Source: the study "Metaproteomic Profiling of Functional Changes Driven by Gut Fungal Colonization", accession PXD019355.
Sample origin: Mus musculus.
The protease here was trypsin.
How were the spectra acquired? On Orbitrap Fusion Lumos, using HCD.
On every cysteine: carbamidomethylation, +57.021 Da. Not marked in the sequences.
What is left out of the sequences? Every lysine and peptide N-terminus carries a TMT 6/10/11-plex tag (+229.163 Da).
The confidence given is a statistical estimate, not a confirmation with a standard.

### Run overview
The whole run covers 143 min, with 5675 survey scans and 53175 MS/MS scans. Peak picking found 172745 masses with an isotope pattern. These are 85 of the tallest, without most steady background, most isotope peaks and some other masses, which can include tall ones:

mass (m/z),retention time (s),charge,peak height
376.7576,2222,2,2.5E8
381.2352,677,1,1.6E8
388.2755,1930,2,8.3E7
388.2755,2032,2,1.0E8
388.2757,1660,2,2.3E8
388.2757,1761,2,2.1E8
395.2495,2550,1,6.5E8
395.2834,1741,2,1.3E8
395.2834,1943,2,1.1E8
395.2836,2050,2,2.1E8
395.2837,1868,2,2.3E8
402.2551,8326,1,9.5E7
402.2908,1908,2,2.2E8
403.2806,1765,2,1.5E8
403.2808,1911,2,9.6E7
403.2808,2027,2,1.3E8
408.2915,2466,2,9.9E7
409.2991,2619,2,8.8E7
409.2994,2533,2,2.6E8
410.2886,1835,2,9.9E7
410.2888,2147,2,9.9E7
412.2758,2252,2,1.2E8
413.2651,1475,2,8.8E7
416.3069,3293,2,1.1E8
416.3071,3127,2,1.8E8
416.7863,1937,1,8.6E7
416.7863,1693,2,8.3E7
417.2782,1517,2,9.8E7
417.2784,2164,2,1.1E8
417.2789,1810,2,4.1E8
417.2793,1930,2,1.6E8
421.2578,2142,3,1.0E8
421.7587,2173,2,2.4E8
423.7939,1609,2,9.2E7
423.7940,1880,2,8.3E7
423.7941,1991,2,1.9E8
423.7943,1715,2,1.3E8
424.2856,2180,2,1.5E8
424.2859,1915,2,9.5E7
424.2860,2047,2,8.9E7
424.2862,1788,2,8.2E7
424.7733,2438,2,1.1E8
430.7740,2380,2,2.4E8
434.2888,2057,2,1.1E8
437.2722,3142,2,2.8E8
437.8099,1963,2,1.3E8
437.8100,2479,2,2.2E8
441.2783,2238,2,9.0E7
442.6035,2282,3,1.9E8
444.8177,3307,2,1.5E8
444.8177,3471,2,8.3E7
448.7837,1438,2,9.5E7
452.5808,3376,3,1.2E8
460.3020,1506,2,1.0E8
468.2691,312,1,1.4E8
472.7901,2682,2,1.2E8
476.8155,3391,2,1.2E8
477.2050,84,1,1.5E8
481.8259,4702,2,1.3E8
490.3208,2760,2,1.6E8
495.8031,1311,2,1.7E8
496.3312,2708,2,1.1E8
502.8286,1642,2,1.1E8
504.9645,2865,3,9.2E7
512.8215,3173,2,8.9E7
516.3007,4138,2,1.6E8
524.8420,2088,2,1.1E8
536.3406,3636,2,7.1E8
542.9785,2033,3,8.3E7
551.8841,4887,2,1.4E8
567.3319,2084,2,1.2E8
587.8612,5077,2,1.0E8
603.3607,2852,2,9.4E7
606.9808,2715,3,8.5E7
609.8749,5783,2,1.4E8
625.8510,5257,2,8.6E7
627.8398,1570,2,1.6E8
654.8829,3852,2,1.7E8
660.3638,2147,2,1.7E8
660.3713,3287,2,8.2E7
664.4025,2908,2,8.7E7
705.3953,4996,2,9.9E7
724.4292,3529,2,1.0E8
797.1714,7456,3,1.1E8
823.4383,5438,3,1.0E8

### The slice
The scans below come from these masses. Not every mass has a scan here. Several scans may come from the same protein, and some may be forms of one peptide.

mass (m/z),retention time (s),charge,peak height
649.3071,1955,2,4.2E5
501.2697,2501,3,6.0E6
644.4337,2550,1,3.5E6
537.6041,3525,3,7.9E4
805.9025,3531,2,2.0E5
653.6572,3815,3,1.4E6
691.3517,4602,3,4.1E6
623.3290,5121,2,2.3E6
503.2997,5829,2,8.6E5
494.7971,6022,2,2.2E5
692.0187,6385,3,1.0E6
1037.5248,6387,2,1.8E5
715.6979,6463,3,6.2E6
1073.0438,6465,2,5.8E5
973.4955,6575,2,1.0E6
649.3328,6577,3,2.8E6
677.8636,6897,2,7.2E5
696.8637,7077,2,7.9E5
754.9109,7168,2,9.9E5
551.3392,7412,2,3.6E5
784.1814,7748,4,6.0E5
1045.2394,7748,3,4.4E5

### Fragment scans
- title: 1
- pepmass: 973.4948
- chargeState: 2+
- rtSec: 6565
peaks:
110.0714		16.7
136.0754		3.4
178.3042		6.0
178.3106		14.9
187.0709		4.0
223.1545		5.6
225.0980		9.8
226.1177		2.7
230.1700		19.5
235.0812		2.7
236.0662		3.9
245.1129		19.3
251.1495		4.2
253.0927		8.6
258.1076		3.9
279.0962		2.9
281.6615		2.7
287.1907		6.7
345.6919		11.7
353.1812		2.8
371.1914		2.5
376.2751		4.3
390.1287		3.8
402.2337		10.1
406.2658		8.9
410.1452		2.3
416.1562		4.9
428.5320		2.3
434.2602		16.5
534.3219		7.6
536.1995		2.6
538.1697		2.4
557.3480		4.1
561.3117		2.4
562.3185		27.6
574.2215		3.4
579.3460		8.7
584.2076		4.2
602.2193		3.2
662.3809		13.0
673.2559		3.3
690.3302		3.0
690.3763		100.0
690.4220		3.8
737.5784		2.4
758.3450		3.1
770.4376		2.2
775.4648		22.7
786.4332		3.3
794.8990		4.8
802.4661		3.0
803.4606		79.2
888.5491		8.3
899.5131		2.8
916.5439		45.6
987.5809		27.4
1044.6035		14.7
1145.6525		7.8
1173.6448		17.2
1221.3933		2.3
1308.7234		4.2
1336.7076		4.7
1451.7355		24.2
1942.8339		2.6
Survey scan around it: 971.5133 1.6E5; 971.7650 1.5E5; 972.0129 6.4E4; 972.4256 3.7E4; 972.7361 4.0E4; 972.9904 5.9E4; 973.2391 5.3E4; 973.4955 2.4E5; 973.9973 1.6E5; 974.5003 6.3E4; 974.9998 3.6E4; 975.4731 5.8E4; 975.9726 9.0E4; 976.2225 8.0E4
Labelled peaks: y2 245.1129; b1 287.1907; b2 434.2602; b3 562.3185; b4 690.3763; b5 803.4606; b6 916.5439; b7 987.5809; b8 1044.6035; b9 1173.6448; b10 1336.7076; b11 1451.7355; b12^2 794.8990; b5-NH3 786.4332; b6-NH3 899.5131; a2 406.2658; a3 534.3219; a4 662.3809; a5 775.4648; a6 888.5491; a9 1145.6525; int. GE 187.0709; int. HL-CO 223.1545; int. DH-CO 225.0980; int. HL 251.1495; int. DH 253.0927; int. AGE 258.1076; int. YD 279.0962; int. LAGE 371.1914; int. YDH 416.1562; H immonium 110.0714; Y immonium 136.0754; intact tag 230.1700
Rank 1: GFQQILAGEYDHLPE
P(correct): 99%
From: ATP synthase F(1) complex catalytic subunit beta, mitochondrial (Atp5f1b, P56480)

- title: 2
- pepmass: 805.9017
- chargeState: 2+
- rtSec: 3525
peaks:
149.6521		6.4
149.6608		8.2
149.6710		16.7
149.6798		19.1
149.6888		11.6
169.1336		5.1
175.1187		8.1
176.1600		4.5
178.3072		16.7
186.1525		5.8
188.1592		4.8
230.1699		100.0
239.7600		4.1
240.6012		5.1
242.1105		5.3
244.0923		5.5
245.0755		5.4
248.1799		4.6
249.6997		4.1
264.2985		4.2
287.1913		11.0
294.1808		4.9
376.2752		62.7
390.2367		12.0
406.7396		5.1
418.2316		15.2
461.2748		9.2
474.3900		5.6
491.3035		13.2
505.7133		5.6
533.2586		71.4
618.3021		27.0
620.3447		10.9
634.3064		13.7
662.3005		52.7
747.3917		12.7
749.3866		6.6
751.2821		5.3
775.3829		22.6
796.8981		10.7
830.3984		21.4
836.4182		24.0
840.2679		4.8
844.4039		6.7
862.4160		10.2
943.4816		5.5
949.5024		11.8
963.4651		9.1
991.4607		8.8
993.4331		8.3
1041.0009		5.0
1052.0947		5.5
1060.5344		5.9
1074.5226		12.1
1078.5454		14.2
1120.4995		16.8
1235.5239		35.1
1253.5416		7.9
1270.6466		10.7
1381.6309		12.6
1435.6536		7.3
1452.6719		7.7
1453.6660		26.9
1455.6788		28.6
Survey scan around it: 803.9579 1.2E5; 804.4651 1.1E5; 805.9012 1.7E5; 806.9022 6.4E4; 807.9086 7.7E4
Labelled peaks: y1 376.2752; y2 491.3035; y3 620.3447; y4 749.3866; y5 836.4182; y6 949.5024; y7 1078.5454; b1 287.1913; b2 418.2316; b3 533.2586; b4 662.3005; b5 775.3829; b6 862.4160; b7 991.4607; b8 1120.4995; b9 1235.5239; y7-H2O 1060.5344; b6-H2O 844.4039; a2 390.2367; a4 634.3064; a5 747.3917; a7 963.4651; p-H2O^2 796.8981; int. DE 245.0755; intact tag 230.1699
Rank 1: GMDELSEEDK
P(correct): 99%
From: ATP synthase F(1) complex catalytic subunit beta, mitochondrial (Atp5f1b, P56480)

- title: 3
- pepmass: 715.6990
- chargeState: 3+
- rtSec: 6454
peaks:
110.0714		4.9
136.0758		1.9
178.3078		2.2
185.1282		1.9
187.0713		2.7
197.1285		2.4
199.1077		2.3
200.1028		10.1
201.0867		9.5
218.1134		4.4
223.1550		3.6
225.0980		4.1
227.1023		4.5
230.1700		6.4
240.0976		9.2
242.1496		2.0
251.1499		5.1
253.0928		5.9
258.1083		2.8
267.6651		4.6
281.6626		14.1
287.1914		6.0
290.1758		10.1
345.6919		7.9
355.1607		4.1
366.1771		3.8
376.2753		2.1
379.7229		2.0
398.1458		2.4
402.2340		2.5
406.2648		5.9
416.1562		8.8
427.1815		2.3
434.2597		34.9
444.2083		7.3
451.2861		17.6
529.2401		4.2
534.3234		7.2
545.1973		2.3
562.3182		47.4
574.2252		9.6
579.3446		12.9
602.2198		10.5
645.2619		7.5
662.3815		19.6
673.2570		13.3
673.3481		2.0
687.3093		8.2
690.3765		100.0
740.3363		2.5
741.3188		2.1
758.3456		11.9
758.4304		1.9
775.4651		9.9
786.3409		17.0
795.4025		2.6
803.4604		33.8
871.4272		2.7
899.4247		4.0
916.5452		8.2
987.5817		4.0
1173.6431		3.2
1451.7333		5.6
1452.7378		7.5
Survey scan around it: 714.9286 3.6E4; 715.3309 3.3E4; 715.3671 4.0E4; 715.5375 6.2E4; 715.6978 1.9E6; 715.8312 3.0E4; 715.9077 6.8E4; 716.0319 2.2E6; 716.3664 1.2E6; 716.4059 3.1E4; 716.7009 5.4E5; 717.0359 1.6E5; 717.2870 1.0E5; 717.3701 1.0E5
Compared with scan 1, this peptide measures about 199.10 Da heavier. Shared peaks include that scan's b2, b3, b4, b5, b6, b7, b9 and b11. Shifted by that mass: scan 1's y2 to 444.2083 (y4 here).
Labelled peaks: y2 218.1134; y4 444.2083; b1 287.1914; b2 434.2597; b3 562.3182; b4 690.3765; b5 803.4604; b6 916.5452; b7 987.5817; b9 1173.6431; b11 1451.7333; y2-H2O 200.1028; y2-NH3 201.0867; y4-NH3 427.1815; b4-NH3 673.3481; a2 406.2648; a3 534.3234; a4 662.3815; a5 775.4651; int. LA 185.1282; int. GE 187.0713; int. PE-CO 199.1077; int. HL-CO 223.1550; int. DH-CO 225.0980; int. PE 227.1023; int. EQ-H2O 240.0976; int. QI 242.1496; int. HL 251.1499; int. DH 253.0928; int. EQ 258.1083; int. PEQ 355.1607; int. DHL 366.1771; int. YDH 416.1562; int. YDHL 529.2401; int. EYDH 545.1973; H immonium 110.0714; Y immonium 136.0758; intact tag 230.1700; b11 13C 1452.7378
Rank 1: GFQQILAGEYDHLPEQA
P(correct): 99%
From: ATP synthase F(1) complex catalytic subunit beta, mitochondrial (Atp5f1b, P56480)

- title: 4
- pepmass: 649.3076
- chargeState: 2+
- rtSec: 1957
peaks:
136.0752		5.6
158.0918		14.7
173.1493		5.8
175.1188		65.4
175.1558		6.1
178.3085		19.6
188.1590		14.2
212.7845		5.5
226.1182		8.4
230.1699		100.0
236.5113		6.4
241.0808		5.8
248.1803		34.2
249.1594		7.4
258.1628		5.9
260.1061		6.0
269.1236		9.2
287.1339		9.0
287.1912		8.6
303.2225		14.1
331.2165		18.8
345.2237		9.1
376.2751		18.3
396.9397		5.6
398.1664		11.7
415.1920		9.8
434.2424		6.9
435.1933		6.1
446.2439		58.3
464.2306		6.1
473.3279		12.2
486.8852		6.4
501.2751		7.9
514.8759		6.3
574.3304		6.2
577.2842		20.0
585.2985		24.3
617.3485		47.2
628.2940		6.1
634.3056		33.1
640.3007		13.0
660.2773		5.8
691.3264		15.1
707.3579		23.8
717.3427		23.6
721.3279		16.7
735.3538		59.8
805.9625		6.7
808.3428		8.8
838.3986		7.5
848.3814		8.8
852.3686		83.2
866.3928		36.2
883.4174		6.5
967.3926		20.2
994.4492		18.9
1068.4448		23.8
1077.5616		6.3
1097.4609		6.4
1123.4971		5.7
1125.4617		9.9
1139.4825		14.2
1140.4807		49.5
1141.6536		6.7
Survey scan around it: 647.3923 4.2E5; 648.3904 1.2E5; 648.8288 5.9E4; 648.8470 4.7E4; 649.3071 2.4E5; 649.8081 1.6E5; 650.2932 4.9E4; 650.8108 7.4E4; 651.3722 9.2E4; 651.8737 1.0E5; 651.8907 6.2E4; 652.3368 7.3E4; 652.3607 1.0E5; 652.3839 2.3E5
Labelled peaks: y1 175.1188; y6 721.3279; y7 852.3686; y8 967.3926; b1 331.2165; b2 446.2439; b3 577.2842; b4 634.3056; b5 735.3538; b6 866.3928; b7 994.4492; b8 1123.4971; y1-NH3 158.0918; y2-NH3 287.1339; y3-NH3 415.1920; b5-H2O 717.3427; b6-H2O 848.3814; a1 303.2225; a5 707.3579; a6 838.3986; p-H2O^2 640.3007; int. MQ 260.1061; intact tag 230.1699
Rank 1: TDMGTMQER
P(correct): 99%
From: ATP synthase F(1) complex catalytic subunit beta, mitochondrial (Atp5f1b, P56480)

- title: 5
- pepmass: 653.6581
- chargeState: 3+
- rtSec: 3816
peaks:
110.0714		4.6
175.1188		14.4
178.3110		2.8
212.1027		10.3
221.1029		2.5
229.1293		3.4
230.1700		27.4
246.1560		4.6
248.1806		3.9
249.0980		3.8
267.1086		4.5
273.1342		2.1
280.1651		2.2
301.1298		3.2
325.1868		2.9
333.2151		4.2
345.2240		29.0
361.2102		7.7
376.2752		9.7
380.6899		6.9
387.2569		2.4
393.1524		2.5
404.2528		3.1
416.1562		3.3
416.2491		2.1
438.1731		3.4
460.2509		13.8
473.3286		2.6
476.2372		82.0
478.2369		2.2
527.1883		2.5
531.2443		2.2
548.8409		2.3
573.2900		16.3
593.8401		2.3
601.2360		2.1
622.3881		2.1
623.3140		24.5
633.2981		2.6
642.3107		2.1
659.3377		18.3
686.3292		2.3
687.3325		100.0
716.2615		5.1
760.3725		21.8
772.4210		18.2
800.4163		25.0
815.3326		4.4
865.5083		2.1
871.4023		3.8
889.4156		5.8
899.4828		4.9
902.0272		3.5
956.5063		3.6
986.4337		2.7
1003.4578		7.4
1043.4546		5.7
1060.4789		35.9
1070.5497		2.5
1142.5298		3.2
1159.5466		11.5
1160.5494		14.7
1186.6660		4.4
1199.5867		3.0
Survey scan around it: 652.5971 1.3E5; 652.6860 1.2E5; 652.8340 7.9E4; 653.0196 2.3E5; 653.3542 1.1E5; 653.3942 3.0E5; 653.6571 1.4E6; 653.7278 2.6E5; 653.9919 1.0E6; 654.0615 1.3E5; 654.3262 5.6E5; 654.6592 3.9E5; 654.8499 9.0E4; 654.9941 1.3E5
Labelled peaks: y1 175.1188; y2 246.1560; y3 345.2240; y4 460.2509; y5 623.3140; y6 760.3725; y6^2 380.6899; y7 889.4156; y8 1003.4578; y9 1060.4789; y10 1159.5466; b1 361.2102; b2 476.2372; b3 573.2900; b4 687.3325; b5 800.4163; b6 899.4828; b7 956.5063; b8 1070.5497; b9 1199.5867; y2-NH3 229.1293; y7-H2O 871.4023; y8-NH3 986.4337; y9-NH3 1043.4546; y10-NH3 1142.5298; a1 333.2151; a4 659.3377; a5 772.4210; int. PN 212.1027; int. EH-H2O 249.0980; int. EH 267.1086; int. HY-CO 273.1342; int. HY 301.1298; int. PNI 325.1868; int. HYD 416.1562; int. GNEH 438.1731; H immonium 110.0714; intact tag 230.1700; y10 13C 1160.5494
Rank 1: MDPNIVGNEHYDVAR
P(correct): 99%
From: ATP synthase F(1) complex catalytic subunit beta, mitochondrial (Atp5f1b, P56480)

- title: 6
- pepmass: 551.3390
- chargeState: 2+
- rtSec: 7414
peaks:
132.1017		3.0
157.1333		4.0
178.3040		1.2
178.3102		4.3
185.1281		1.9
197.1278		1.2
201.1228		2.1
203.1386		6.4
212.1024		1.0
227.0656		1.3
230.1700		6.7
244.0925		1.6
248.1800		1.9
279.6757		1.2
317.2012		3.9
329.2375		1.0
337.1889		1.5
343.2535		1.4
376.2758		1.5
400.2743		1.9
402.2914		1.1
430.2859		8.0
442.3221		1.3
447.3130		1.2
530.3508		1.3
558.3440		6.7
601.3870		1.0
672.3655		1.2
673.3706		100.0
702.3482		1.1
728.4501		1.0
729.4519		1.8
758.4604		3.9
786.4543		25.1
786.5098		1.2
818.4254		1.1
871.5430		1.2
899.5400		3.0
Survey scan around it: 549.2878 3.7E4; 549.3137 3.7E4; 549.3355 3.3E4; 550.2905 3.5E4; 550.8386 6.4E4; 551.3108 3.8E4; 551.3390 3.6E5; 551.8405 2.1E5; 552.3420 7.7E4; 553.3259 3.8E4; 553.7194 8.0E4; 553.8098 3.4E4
Labelled peaks: y1 132.1017; y2 203.1386; b1 317.2012; b2 430.2859; b3 558.3440; b4 673.3706; b5 786.4543; b6 899.5400; y2-H2O 185.1281; a2 402.2914; a3 530.3508; a5 758.4604; a6 871.5430; int. QD 244.0925; intact tag 230.1700
Rank 1: SLQDIIAI
P(correct): 99%
From: ATP synthase F(1) complex catalytic subunit beta, mitochondrial (Atp5f1b, P56480)

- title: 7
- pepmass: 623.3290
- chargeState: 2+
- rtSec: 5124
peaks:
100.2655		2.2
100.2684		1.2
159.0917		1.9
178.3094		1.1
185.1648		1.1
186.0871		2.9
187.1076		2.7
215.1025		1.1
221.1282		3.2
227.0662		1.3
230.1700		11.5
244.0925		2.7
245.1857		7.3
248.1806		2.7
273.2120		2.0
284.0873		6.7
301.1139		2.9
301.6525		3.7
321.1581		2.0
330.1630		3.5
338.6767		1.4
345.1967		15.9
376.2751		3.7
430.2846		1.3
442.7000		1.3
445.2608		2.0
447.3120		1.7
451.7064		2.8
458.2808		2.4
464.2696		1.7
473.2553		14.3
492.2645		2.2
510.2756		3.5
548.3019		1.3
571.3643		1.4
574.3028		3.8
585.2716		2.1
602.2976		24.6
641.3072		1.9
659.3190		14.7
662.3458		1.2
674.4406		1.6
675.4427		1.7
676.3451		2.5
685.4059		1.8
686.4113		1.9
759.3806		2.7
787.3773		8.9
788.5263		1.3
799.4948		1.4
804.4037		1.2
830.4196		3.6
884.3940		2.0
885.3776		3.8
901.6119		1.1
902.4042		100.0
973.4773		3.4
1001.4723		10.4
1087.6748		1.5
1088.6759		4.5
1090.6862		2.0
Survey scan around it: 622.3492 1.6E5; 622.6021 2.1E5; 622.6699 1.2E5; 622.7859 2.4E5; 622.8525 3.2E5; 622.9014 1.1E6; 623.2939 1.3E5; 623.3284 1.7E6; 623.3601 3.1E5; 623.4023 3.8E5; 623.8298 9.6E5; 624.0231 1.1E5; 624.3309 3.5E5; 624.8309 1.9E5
Labelled peaks: y2 245.1857; b1 345.1967; b2 473.2553; b3 602.2976; b4 659.3190; b5 787.3773; b6 902.4042; b7 1001.4723; b3-NH3 585.2716; b4-H2O 641.3072; b6-H2O 884.3940; b6-NH3 885.3776; a2 445.2608; a3 574.3028; a5 759.3806; a7 973.4773; int. GQ 186.0871; int. DV-CO 187.1076; int. DV 215.1025; int. QD 244.0925; int. GQD 301.1139; intact tag 230.1700
Rank 1: DQEGQDVLL
P(correct): 99%
From: ATP synthase F(1) complex catalytic subunit beta, mitochondrial (Atp5f1b, P56480)

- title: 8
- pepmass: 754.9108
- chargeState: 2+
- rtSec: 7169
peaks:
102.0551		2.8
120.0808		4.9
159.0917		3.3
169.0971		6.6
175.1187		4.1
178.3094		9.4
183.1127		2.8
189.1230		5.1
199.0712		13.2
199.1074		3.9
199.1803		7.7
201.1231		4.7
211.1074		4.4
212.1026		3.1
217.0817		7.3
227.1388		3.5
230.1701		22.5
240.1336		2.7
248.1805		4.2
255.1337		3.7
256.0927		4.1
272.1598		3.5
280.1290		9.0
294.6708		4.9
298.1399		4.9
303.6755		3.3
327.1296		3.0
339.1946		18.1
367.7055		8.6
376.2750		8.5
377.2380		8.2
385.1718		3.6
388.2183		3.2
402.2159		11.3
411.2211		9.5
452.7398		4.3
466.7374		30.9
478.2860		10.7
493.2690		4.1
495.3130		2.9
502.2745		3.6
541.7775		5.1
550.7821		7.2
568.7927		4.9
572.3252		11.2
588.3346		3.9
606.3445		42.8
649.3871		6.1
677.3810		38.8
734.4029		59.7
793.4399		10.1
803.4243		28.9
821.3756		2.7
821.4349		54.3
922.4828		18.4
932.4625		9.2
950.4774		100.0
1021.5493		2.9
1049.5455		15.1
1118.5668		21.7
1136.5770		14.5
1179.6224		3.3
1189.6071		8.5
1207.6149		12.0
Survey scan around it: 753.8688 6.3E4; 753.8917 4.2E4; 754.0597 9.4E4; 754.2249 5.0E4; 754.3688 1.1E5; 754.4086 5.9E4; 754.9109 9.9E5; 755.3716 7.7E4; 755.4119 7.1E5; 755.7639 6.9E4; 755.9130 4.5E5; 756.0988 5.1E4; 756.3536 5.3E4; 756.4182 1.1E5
Labelled peaks: y2 189.1230; b1 377.2380; b2 478.2860; b3 606.3445; b4 677.3810; b5 734.4029; b6 821.4349; b7 950.4774; b8 1049.5455; b9 1136.5770; b10 1207.6149; b3-H2O 588.3346; b6-H2O 803.4243; b7-H2O 932.4625; b9-H2O 1118.5668; b10-H2O 1189.6071; a4 649.3871; a6 793.4399; a7 922.4828; a8 1021.5493; a10 1179.6224; int. SE-H2O 199.0712; int. SE 217.0817; int. SAL 272.1598; E immonium 102.0551; F immonium 120.0808; intact tag 230.1701
Rank 1: FTQAGSEVSALLG
P(correct): 99%
From: ATP synthase F(1) complex catalytic subunit beta, mitochondrial (Atp5f1b, P56480)

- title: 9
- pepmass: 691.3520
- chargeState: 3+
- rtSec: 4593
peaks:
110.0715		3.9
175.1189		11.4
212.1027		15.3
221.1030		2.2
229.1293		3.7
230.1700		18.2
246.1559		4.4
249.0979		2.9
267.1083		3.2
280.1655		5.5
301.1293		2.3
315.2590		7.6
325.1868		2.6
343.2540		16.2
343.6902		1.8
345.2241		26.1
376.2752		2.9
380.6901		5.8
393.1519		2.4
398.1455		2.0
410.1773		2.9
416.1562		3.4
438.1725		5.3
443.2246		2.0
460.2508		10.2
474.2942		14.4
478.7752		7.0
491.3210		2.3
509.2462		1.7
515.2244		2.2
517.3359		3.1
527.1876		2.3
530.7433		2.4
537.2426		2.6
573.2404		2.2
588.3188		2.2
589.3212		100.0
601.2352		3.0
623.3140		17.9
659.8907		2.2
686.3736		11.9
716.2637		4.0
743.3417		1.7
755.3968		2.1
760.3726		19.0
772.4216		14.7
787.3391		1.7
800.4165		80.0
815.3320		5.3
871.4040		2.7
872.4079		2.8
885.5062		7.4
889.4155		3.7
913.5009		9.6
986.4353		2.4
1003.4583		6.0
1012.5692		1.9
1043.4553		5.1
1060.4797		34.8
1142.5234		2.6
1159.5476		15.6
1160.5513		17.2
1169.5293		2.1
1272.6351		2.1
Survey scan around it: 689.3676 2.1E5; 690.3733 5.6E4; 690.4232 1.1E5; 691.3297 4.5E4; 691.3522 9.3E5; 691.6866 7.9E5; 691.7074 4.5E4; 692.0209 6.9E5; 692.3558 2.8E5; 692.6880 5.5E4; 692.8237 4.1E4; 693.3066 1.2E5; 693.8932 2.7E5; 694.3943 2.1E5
Compared with scan 5, the neutral mass is about 113.08 Da heavier. Recurring here: scan 5's y4, y5, y6, y6^2, y7, y8, y9 and y10. Moved by the same mass: scan 5's b1 to 474.2942 (b2 here), b2 to 589.3212 (b3 here), b3 to 686.3736 (b4 here), b4 to 800.4165 (b5 here), b5 to 913.5009 (b6 here).
Labelled peaks: y1 175.1189; y2 246.1559; y3 345.2241; y4 460.2508; y5 623.3140; y6 760.3726; y6^2 380.6901; y7 889.4155; y8 1003.4583; y9 1060.4797; y9^2 530.7433; y10 1159.5476; y11 1272.6351; b1 343.2540; b2 474.2942; b3 589.3212; b4 686.3736; b5 800.4165; b6 913.5009; b7 1012.5692; y2-NH3 229.1293; y4-NH3 443.2246; y6-NH3 743.3417; y7-H2O 871.4040; y8-NH3 986.4353; y9-NH3 1043.4553; y10-NH3 1142.5234; a1 315.2590; a5 772.4216; a6 885.5062; int. PN 212.1027; int. EH-H2O 249.0979; int. EH 267.1083; int. HY 301.1293; int. PNI 325.1868; int. HYD 416.1562; int. GNEH 438.1725; int. HYDV 515.2244; H immonium 110.0715; intact tag 230.1700; y7-H2O 13C 872.4079; y10 13C 1160.5513
Rank 1: IMDPNIVGNEHYDVAR
P(correct): 99%
From: ATP synthase F(1) complex catalytic subunit beta, mitochondrial (Atp5f1b, P56480)

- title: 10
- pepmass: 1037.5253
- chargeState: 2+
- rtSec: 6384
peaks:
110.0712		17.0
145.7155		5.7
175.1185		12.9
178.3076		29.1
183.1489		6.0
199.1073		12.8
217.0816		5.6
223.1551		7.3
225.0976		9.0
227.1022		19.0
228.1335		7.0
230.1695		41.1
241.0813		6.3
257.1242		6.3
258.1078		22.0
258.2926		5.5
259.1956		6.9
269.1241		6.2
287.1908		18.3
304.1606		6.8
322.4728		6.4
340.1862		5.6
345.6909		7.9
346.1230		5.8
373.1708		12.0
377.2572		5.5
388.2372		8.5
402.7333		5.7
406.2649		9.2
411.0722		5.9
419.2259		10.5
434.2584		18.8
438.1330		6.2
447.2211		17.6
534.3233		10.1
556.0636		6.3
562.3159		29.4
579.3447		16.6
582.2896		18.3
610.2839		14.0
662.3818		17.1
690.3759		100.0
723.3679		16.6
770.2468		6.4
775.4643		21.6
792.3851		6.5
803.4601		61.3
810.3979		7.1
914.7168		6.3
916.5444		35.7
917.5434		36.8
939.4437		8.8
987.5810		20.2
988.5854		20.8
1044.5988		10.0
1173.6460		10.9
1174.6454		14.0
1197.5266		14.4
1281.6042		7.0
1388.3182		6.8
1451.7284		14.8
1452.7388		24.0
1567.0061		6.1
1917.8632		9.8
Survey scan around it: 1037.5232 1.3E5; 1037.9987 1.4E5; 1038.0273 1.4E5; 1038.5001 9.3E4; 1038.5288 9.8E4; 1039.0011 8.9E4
Relative to scan 3, the neutral mass is about 71.04 Da lighter. The peaks in common include scan 3's b2, b3, b4, b5, b6, b7, b9 and b11. Shifted by that mass: that scan's y4 to 373.1708 (y3 here).
Labelled peaks: y3 373.1708; b1 287.1908; b2 434.2584; b3 562.3159; b4 690.3759; b5 803.4601; b6 916.5444; b7 987.5810; b8 1044.5988; b9 1173.6460; b11 1451.7284; y2-H2O 258.1078; a1 259.1956; a2 406.2649; a3 534.3233; a4 662.3818; a5 775.4643; int. PE-CO 199.1073; int. PE 227.1022; int. QQ 257.1242; int. LPE 340.1862; H immonium 110.0712; intact tag 230.1695; b6 13C 917.5434; b7 13C 988.5854; b9 13C 1174.6454; b11 13C 1452.7388
Rank 1: GFQQILAGEYDHLPEQ
P(correct): 99%
From: ATP synthase F(1) complex catalytic subunit beta, mitochondrial (Atp5f1b, P56480)

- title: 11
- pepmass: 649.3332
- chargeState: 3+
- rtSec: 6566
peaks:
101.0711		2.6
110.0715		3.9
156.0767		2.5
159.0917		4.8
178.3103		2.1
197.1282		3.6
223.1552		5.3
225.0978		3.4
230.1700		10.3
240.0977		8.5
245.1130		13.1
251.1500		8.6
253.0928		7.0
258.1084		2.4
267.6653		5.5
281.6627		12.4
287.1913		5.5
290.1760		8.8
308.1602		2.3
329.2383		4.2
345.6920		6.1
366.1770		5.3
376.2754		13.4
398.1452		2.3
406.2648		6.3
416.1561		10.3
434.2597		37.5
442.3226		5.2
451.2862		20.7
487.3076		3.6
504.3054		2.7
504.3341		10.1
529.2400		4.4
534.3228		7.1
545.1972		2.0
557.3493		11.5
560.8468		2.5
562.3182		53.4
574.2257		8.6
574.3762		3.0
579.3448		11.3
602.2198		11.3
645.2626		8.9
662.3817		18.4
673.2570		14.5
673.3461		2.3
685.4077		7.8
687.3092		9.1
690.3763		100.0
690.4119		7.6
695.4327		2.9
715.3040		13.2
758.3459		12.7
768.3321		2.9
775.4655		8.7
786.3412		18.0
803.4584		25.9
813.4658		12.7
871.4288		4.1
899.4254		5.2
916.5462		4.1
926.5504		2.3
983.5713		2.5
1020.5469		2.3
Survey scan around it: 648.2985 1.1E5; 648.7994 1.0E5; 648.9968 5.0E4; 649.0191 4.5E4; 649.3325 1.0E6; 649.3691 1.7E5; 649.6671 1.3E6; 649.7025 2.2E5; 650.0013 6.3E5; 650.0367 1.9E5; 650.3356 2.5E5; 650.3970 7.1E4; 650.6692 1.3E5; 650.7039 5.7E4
Same neutral mass as scan 1, in a different charge state and at about the same time. Recurring here: that scan's b1, b2, b3, b4, b5, b6 and y2.
Labelled peaks: y2 245.1130; b1 287.1913; b2 434.2597; b3 562.3182; b4 690.3763; b5 803.4584; b6 916.5462; b4-NH3 673.3461; a2 406.2648; a3 534.3228; a4 662.3817; a5 775.4655; int. HL-CO 223.1552; int. DH-CO 225.0978; int. AGE-H2O 240.0977; int. HL 251.1500; int. DH 253.0928; int. AGE 258.1084; int. DHL 366.1770; int. YDH 416.1561; int. YDHL 529.2400; int. EYDH 545.1972; Q immonium 101.0711; H immonium 110.0715; intact tag 230.1700
Rank 1: GFQQILAGEYDHLPE
P(correct): 99%
From: ATP synthase F(1) complex catalytic subunit beta, mitochondrial (Atp5f1b, P56480)

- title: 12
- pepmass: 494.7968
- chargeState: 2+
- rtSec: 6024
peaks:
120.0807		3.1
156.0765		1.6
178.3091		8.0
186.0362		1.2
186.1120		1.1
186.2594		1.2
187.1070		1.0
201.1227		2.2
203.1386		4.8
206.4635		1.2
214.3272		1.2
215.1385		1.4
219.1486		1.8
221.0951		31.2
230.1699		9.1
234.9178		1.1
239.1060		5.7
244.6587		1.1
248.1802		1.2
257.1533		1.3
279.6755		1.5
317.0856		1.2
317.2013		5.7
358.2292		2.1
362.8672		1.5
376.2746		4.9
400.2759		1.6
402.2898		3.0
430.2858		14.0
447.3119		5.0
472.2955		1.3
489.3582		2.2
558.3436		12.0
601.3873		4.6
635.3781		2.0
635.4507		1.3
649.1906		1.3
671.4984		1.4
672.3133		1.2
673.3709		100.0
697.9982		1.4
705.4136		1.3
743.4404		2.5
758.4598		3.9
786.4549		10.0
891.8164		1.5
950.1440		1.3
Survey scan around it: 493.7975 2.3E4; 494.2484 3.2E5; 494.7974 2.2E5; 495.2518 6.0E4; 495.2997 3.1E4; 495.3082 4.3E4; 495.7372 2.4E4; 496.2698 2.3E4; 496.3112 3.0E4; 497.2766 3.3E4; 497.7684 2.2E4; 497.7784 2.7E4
Relative to scan 6, this peptide measures about 113.08 Da lighter. Recurring here: that scan's b1, b2, b3, b4 and b5.
Labelled peaks: y2 203.1386; b1 317.2013; b2 430.2858; b3 558.3436; b4 673.3709; b5 786.4549; a2 402.2898; a5 758.4598; intact tag 230.1699
Rank 1: SLQDIIA
P(correct): 90%
From: ATP synthase F(1) complex catalytic subunit beta, mitochondrial (Atp5f1b, P56480)

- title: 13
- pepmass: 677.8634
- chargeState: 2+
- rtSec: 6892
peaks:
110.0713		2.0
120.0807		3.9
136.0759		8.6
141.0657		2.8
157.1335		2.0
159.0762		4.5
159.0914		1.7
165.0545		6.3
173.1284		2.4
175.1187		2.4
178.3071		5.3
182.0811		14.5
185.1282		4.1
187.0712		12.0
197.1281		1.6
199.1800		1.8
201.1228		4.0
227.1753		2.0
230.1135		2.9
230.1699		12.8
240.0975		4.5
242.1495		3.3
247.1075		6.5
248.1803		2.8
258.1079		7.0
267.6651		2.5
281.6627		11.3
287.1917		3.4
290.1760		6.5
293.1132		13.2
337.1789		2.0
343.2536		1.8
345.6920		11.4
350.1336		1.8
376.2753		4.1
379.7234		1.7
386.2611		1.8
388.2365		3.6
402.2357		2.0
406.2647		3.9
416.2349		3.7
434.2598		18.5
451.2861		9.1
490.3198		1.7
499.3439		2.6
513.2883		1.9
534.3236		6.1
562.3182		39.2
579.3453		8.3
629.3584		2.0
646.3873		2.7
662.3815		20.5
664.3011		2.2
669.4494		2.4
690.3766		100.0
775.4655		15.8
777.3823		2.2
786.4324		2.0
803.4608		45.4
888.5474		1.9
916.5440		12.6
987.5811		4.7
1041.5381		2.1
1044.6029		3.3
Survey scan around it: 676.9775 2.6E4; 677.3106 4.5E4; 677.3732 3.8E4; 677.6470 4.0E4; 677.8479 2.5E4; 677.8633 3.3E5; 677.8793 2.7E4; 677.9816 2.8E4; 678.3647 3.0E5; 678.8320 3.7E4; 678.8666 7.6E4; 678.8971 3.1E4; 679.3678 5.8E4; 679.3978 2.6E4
Compared with scan 1, the neutral mass is about 591.26 Da lighter. Recurring here: that scan's b1, b2, b3, b4, b5, b6, b7 and b8.
Labelled peaks: y1 182.0811; b1 287.1917; b2 434.2598; b3 562.3182; b4 690.3766; b5 803.4608; b6 916.5440; b7 987.5811; b8 1044.6029; y2-H2O 293.1132; y3-H2O 350.1336; b5-NH3 786.4324; a2 406.2647; a3 534.3236; a4 662.3815; a5 775.4655; a6 888.5474; int. LA-CO 157.1335; int. GE-CO 159.0762; int. LA 185.1282; int. GE 187.0712; int. IL-CO 199.1800; int. IL 227.1753; int. AGE-H2O 240.0975; int. QI 242.1495; int. AGE 258.1079; F immonium 120.0807; Y immonium 136.0759; intact tag 230.1699
Rank 1: GFQQILAGEY
P(correct): 99%
From: ATP synthase F(1) complex catalytic subunit beta, mitochondrial (Atp5f1b, P56480)

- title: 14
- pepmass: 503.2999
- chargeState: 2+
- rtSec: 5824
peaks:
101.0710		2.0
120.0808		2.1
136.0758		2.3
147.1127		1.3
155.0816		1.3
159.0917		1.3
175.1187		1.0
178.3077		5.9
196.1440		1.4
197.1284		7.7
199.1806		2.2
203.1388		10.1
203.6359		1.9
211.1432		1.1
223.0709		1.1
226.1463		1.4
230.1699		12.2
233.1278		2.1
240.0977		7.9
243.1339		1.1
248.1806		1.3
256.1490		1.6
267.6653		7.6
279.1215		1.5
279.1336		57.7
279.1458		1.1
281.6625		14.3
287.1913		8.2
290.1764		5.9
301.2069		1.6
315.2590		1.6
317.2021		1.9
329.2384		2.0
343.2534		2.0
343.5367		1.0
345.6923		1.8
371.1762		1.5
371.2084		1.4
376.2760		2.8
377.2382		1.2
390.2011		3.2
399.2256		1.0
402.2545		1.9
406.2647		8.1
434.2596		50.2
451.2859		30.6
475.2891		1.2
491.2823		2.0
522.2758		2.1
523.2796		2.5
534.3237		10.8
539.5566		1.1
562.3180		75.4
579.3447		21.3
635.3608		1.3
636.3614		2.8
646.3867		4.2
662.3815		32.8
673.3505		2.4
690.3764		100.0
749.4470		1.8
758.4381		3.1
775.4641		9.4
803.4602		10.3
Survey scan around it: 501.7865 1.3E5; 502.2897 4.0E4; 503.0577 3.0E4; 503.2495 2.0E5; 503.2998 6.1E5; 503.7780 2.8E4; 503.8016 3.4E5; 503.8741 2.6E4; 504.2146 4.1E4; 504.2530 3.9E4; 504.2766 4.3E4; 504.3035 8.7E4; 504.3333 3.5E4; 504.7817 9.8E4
Compared with scan 13, this peptide measures about 349.13 Da lighter. Shared peaks include scan 13's b1, b2, b3, b4 and b5.
Labelled peaks: y2 203.1388; b1 287.1913; b2 434.2596; b3 562.3180; b4 690.3764; b5 803.4602; b4-NH3 673.3505; a2 406.2647; a3 534.3237; a4 662.3815; a5 775.4641; Q immonium 101.0710; F immonium 120.0808; intact tag 230.1699
Rank 1: GFQQILA
P(correct): 85%
Next best: something else (prob. 15%)
From: ATP synthase F(1) complex catalytic subunit beta, mitochondrial (Atp5f1b, P56480)

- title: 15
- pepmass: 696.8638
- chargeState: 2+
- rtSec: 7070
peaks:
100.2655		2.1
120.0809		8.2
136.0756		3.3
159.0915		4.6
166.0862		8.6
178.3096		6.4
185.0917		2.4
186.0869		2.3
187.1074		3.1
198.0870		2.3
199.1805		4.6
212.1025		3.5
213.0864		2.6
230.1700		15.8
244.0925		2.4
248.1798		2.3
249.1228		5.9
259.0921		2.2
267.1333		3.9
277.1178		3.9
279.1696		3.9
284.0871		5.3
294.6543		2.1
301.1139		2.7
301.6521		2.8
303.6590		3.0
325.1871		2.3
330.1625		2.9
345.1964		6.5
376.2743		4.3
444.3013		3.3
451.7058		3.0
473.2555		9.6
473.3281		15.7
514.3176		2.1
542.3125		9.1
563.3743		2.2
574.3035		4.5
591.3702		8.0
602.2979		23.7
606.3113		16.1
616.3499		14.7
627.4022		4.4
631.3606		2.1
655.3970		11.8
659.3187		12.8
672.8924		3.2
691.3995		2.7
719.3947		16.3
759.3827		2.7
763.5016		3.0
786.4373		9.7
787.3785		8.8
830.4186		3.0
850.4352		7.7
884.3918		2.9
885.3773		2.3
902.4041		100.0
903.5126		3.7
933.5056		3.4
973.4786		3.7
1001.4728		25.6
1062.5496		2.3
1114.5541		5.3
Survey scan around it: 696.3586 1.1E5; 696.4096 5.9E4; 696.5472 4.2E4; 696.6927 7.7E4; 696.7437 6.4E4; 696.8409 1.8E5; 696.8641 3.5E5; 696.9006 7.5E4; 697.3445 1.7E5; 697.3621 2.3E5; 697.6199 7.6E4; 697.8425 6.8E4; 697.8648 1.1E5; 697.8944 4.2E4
Compared with scan 7, the neutral mass is about 147.07 Da heavier. The peaks in common include that scan's b1, b2, b3, b4, b5, b6 and b7.
Labelled peaks: y1 166.0862; y2 279.1696; b1 345.1964; b2 473.2555; b3 602.2979; b4 659.3187; b5 787.3785; b6 902.4041; b7 1001.4728; b8 1114.5541; b6-H2O 884.3918; b6-NH3 885.3773; a3 574.3035; a5 759.3827; a7 973.4786; int. GQ 186.0869; int. QD 244.0925; int. GQD 301.1139; F immonium 120.0809; intact tag 230.1700
Rank 1: DQEGQDVLLF
P(correct): 99%
From: ATP synthase F(1) complex catalytic subunit beta, mitochondrial (Atp5f1b, P56480)

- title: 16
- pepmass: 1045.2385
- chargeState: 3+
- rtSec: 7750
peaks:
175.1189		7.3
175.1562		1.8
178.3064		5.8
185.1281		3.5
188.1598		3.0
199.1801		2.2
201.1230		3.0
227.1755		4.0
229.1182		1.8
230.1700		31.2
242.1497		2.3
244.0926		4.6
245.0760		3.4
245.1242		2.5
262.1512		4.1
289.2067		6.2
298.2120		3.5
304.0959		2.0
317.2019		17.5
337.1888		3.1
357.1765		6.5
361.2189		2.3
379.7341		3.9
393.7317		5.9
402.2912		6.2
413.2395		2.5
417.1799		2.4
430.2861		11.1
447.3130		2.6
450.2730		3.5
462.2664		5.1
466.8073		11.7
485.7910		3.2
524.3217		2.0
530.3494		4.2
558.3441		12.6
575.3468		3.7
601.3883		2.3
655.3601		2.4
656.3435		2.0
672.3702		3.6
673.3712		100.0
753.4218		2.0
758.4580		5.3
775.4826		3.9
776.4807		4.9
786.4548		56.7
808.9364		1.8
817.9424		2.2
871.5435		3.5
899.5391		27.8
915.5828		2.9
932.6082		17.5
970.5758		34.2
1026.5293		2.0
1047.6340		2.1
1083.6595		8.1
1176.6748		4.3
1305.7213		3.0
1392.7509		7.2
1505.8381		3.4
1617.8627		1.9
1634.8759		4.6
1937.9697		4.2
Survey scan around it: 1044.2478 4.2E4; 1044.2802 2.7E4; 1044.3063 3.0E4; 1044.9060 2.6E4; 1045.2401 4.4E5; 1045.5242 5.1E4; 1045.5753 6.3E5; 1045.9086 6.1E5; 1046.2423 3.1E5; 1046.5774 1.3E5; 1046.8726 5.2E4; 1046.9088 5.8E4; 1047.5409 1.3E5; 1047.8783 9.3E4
Compared with scan 6, this peptide measures about 2032.03 Da heavier. The peaks in common include that scan's b1, b2, b3, b4, b5 and b6.
Labelled peaks: y1 175.1189; y2 262.1512; y3 361.2189; y4 462.2664; y5 575.3468; y6 932.6082; y6^2 466.8073; y7 1047.6340; y7^2 524.3217; y8 1176.6748; y9 1305.7213; y10 1392.7509; y11 1505.8381; y11^2 753.4218; y12 1634.8759; y12^2 817.9424; y15 1937.9697; b1 317.2019; b2 430.2861; b3 558.3441; b4 673.3712; b5 786.4548; b6 899.5391; b7 970.5758; b8 1083.6595; y2-NH3 245.1242; y6-NH3 915.5828; y12-NH3 1617.8627; y12-H2O^2 808.9364; b4-H2O 655.3601; b4-NH3 656.3435; a1 289.2067; a2 402.2912; a3 530.3494; a5 758.4580; a6 871.5435; int. IA 185.1281; int. II-CO 199.1801; int. LS 201.1230; int. II 227.1755; int. DI 229.1182; int. LQ 242.1497; int. QD 244.0926; int. DE 245.0760; int. IIA 298.2120; int. GMD 304.0959; int. LQD 357.1765; int. DIIA 413.2395; int. LGMD 417.1799; intact tag 230.1700
Rank 1: SLQDIIAILGMDELSEEDKLTVSR
P(correct): 99%
From: ATP synthase F(1) complex catalytic subunit beta, mitochondrial (Atp5f1b, P56480)

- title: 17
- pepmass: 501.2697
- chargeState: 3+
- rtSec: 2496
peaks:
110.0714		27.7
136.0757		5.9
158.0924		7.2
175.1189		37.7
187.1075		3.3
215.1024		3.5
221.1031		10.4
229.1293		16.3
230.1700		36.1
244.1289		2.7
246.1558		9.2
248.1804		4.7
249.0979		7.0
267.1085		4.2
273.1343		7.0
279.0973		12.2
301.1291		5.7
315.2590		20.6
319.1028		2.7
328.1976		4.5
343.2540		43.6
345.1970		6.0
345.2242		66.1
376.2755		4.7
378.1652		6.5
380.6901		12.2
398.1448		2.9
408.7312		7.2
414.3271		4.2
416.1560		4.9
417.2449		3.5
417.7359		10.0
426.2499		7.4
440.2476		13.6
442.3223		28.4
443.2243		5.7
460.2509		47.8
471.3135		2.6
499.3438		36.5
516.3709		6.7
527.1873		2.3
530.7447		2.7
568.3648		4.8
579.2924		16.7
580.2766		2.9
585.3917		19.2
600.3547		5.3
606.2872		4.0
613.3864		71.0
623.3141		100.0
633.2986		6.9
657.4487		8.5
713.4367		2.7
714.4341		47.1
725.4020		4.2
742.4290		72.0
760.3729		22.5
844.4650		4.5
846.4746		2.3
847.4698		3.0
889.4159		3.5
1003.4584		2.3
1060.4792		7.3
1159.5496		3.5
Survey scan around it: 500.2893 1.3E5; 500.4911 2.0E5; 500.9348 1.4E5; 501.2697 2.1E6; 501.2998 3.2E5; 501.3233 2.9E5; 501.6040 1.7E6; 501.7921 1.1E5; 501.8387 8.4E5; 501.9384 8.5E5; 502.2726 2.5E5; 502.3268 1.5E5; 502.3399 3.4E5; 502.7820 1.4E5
Compared with scan 5, this peptide measures about 457.17 Da lighter. Recurring here: scan 5's y4, y5, y6, y6^2, y7, y8, y9 and y10. Moved by the same mass: scan 5's b5 to 343.2540 (b1 here), b6 to 442.3223 (b2 here), b7 to 499.3438 (b3 here), b8 to 613.3864 (b4 here), b9 to 742.4290 (b5 here).
Labelled peaks: y1 175.1189; y2 246.1558; y3 345.2242; y4 460.2509; y5 623.3141; y6 760.3729; y6^2 380.6901; y7 889.4159; y8 1003.4584; y9 1060.4792; y9^2 530.7447; y10 1159.5496; y10^2 580.2766; b1 343.2540; b2 442.3223; b3 499.3438; b4 613.3864; b5 742.4290; b6^2 440.2476; b8^2 579.2924; y1-NH3 158.0924; y2-NH3 229.1293; y3-NH3 328.1976; y4-NH3 443.2243; y5-NH3 606.2872; b5-NH3 725.4020; a1 315.2590; a2 414.3271; a4 585.3917; a5 714.4341; int. DV-CO 187.1075; int. DV 215.1024; int. EH-H2O 249.0979; int. EH 267.1085; int. HY-CO 273.1343; int. YD 279.0973; int. HY 301.1291; int. YDV 378.1652; int. HYD 416.1560; H immonium 110.0714; Y immonium 136.0757; intact tag 230.1700
Rank 1: IVGNEHYDVAR
P(correct): 99%
From: ATP synthase F(1) complex catalytic subunit beta, mitochondrial (Atp5f1b, P56480)

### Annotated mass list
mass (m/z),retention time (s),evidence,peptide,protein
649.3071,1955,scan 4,TDMGTMQER,Atp5f1b
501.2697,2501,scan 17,IVGNEHYDVAR,Atp5f1b
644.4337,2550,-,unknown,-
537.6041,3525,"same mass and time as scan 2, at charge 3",GMDELSEEDK,Atp5f1b
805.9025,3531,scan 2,GMDELSEEDK,Atp5f1b
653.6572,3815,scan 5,MDPNIVGNEHYDVAR,Atp5f1b
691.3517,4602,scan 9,IMDPNIVGNEHYDVAR,Atp5f1b
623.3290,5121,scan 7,DQEGQDVLL,Atp5f1b
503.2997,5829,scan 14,GFQQILA,Atp5f1b
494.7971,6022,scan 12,SLQDIIA,Atp5f1b
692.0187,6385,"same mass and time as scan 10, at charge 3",GFQQILAGEYDHLPEQ,Atp5f1b
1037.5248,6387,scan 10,GFQQILAGEYDHLPEQ,Atp5f1b
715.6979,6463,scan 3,GFQQILAGEYDHLPEQA,Atp5f1b
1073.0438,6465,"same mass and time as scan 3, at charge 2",GFQQILAGEYDHLPEQA,Atp5f1b
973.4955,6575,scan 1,GFQQILAGEYDHLPE,Atp5f1b
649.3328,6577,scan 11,GFQQILAGEYDHLPE,Atp5f1b
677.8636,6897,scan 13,GFQQILAGEY,Atp5f1b
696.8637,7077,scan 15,DQEGQDVLLF,Atp5f1b
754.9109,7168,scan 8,FTQAGSEVSALLG,Atp5f1b
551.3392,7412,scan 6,SLQDIIAI,Atp5f1b
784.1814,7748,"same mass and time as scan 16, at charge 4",SLQDIIAILGMDELSEEDKLTVSR,Atp5f1b
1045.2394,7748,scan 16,SLQDIIAILGMDELSEEDKLTVSR,Atp5f1b

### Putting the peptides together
- Scans 1, 2, 3, 4, 5, 6, 7, 8, 9, 10, 11, 12, 13, 14, 15, 16 and 17: 16 peptides of ATP synthase F(1) complex catalytic subunit beta, mitochondrial (Atp5f1b, P56480). These scans cover residues 295-304, 311-323, 337-345, 407-422, 433-456 and 490-506 of its 529 residues.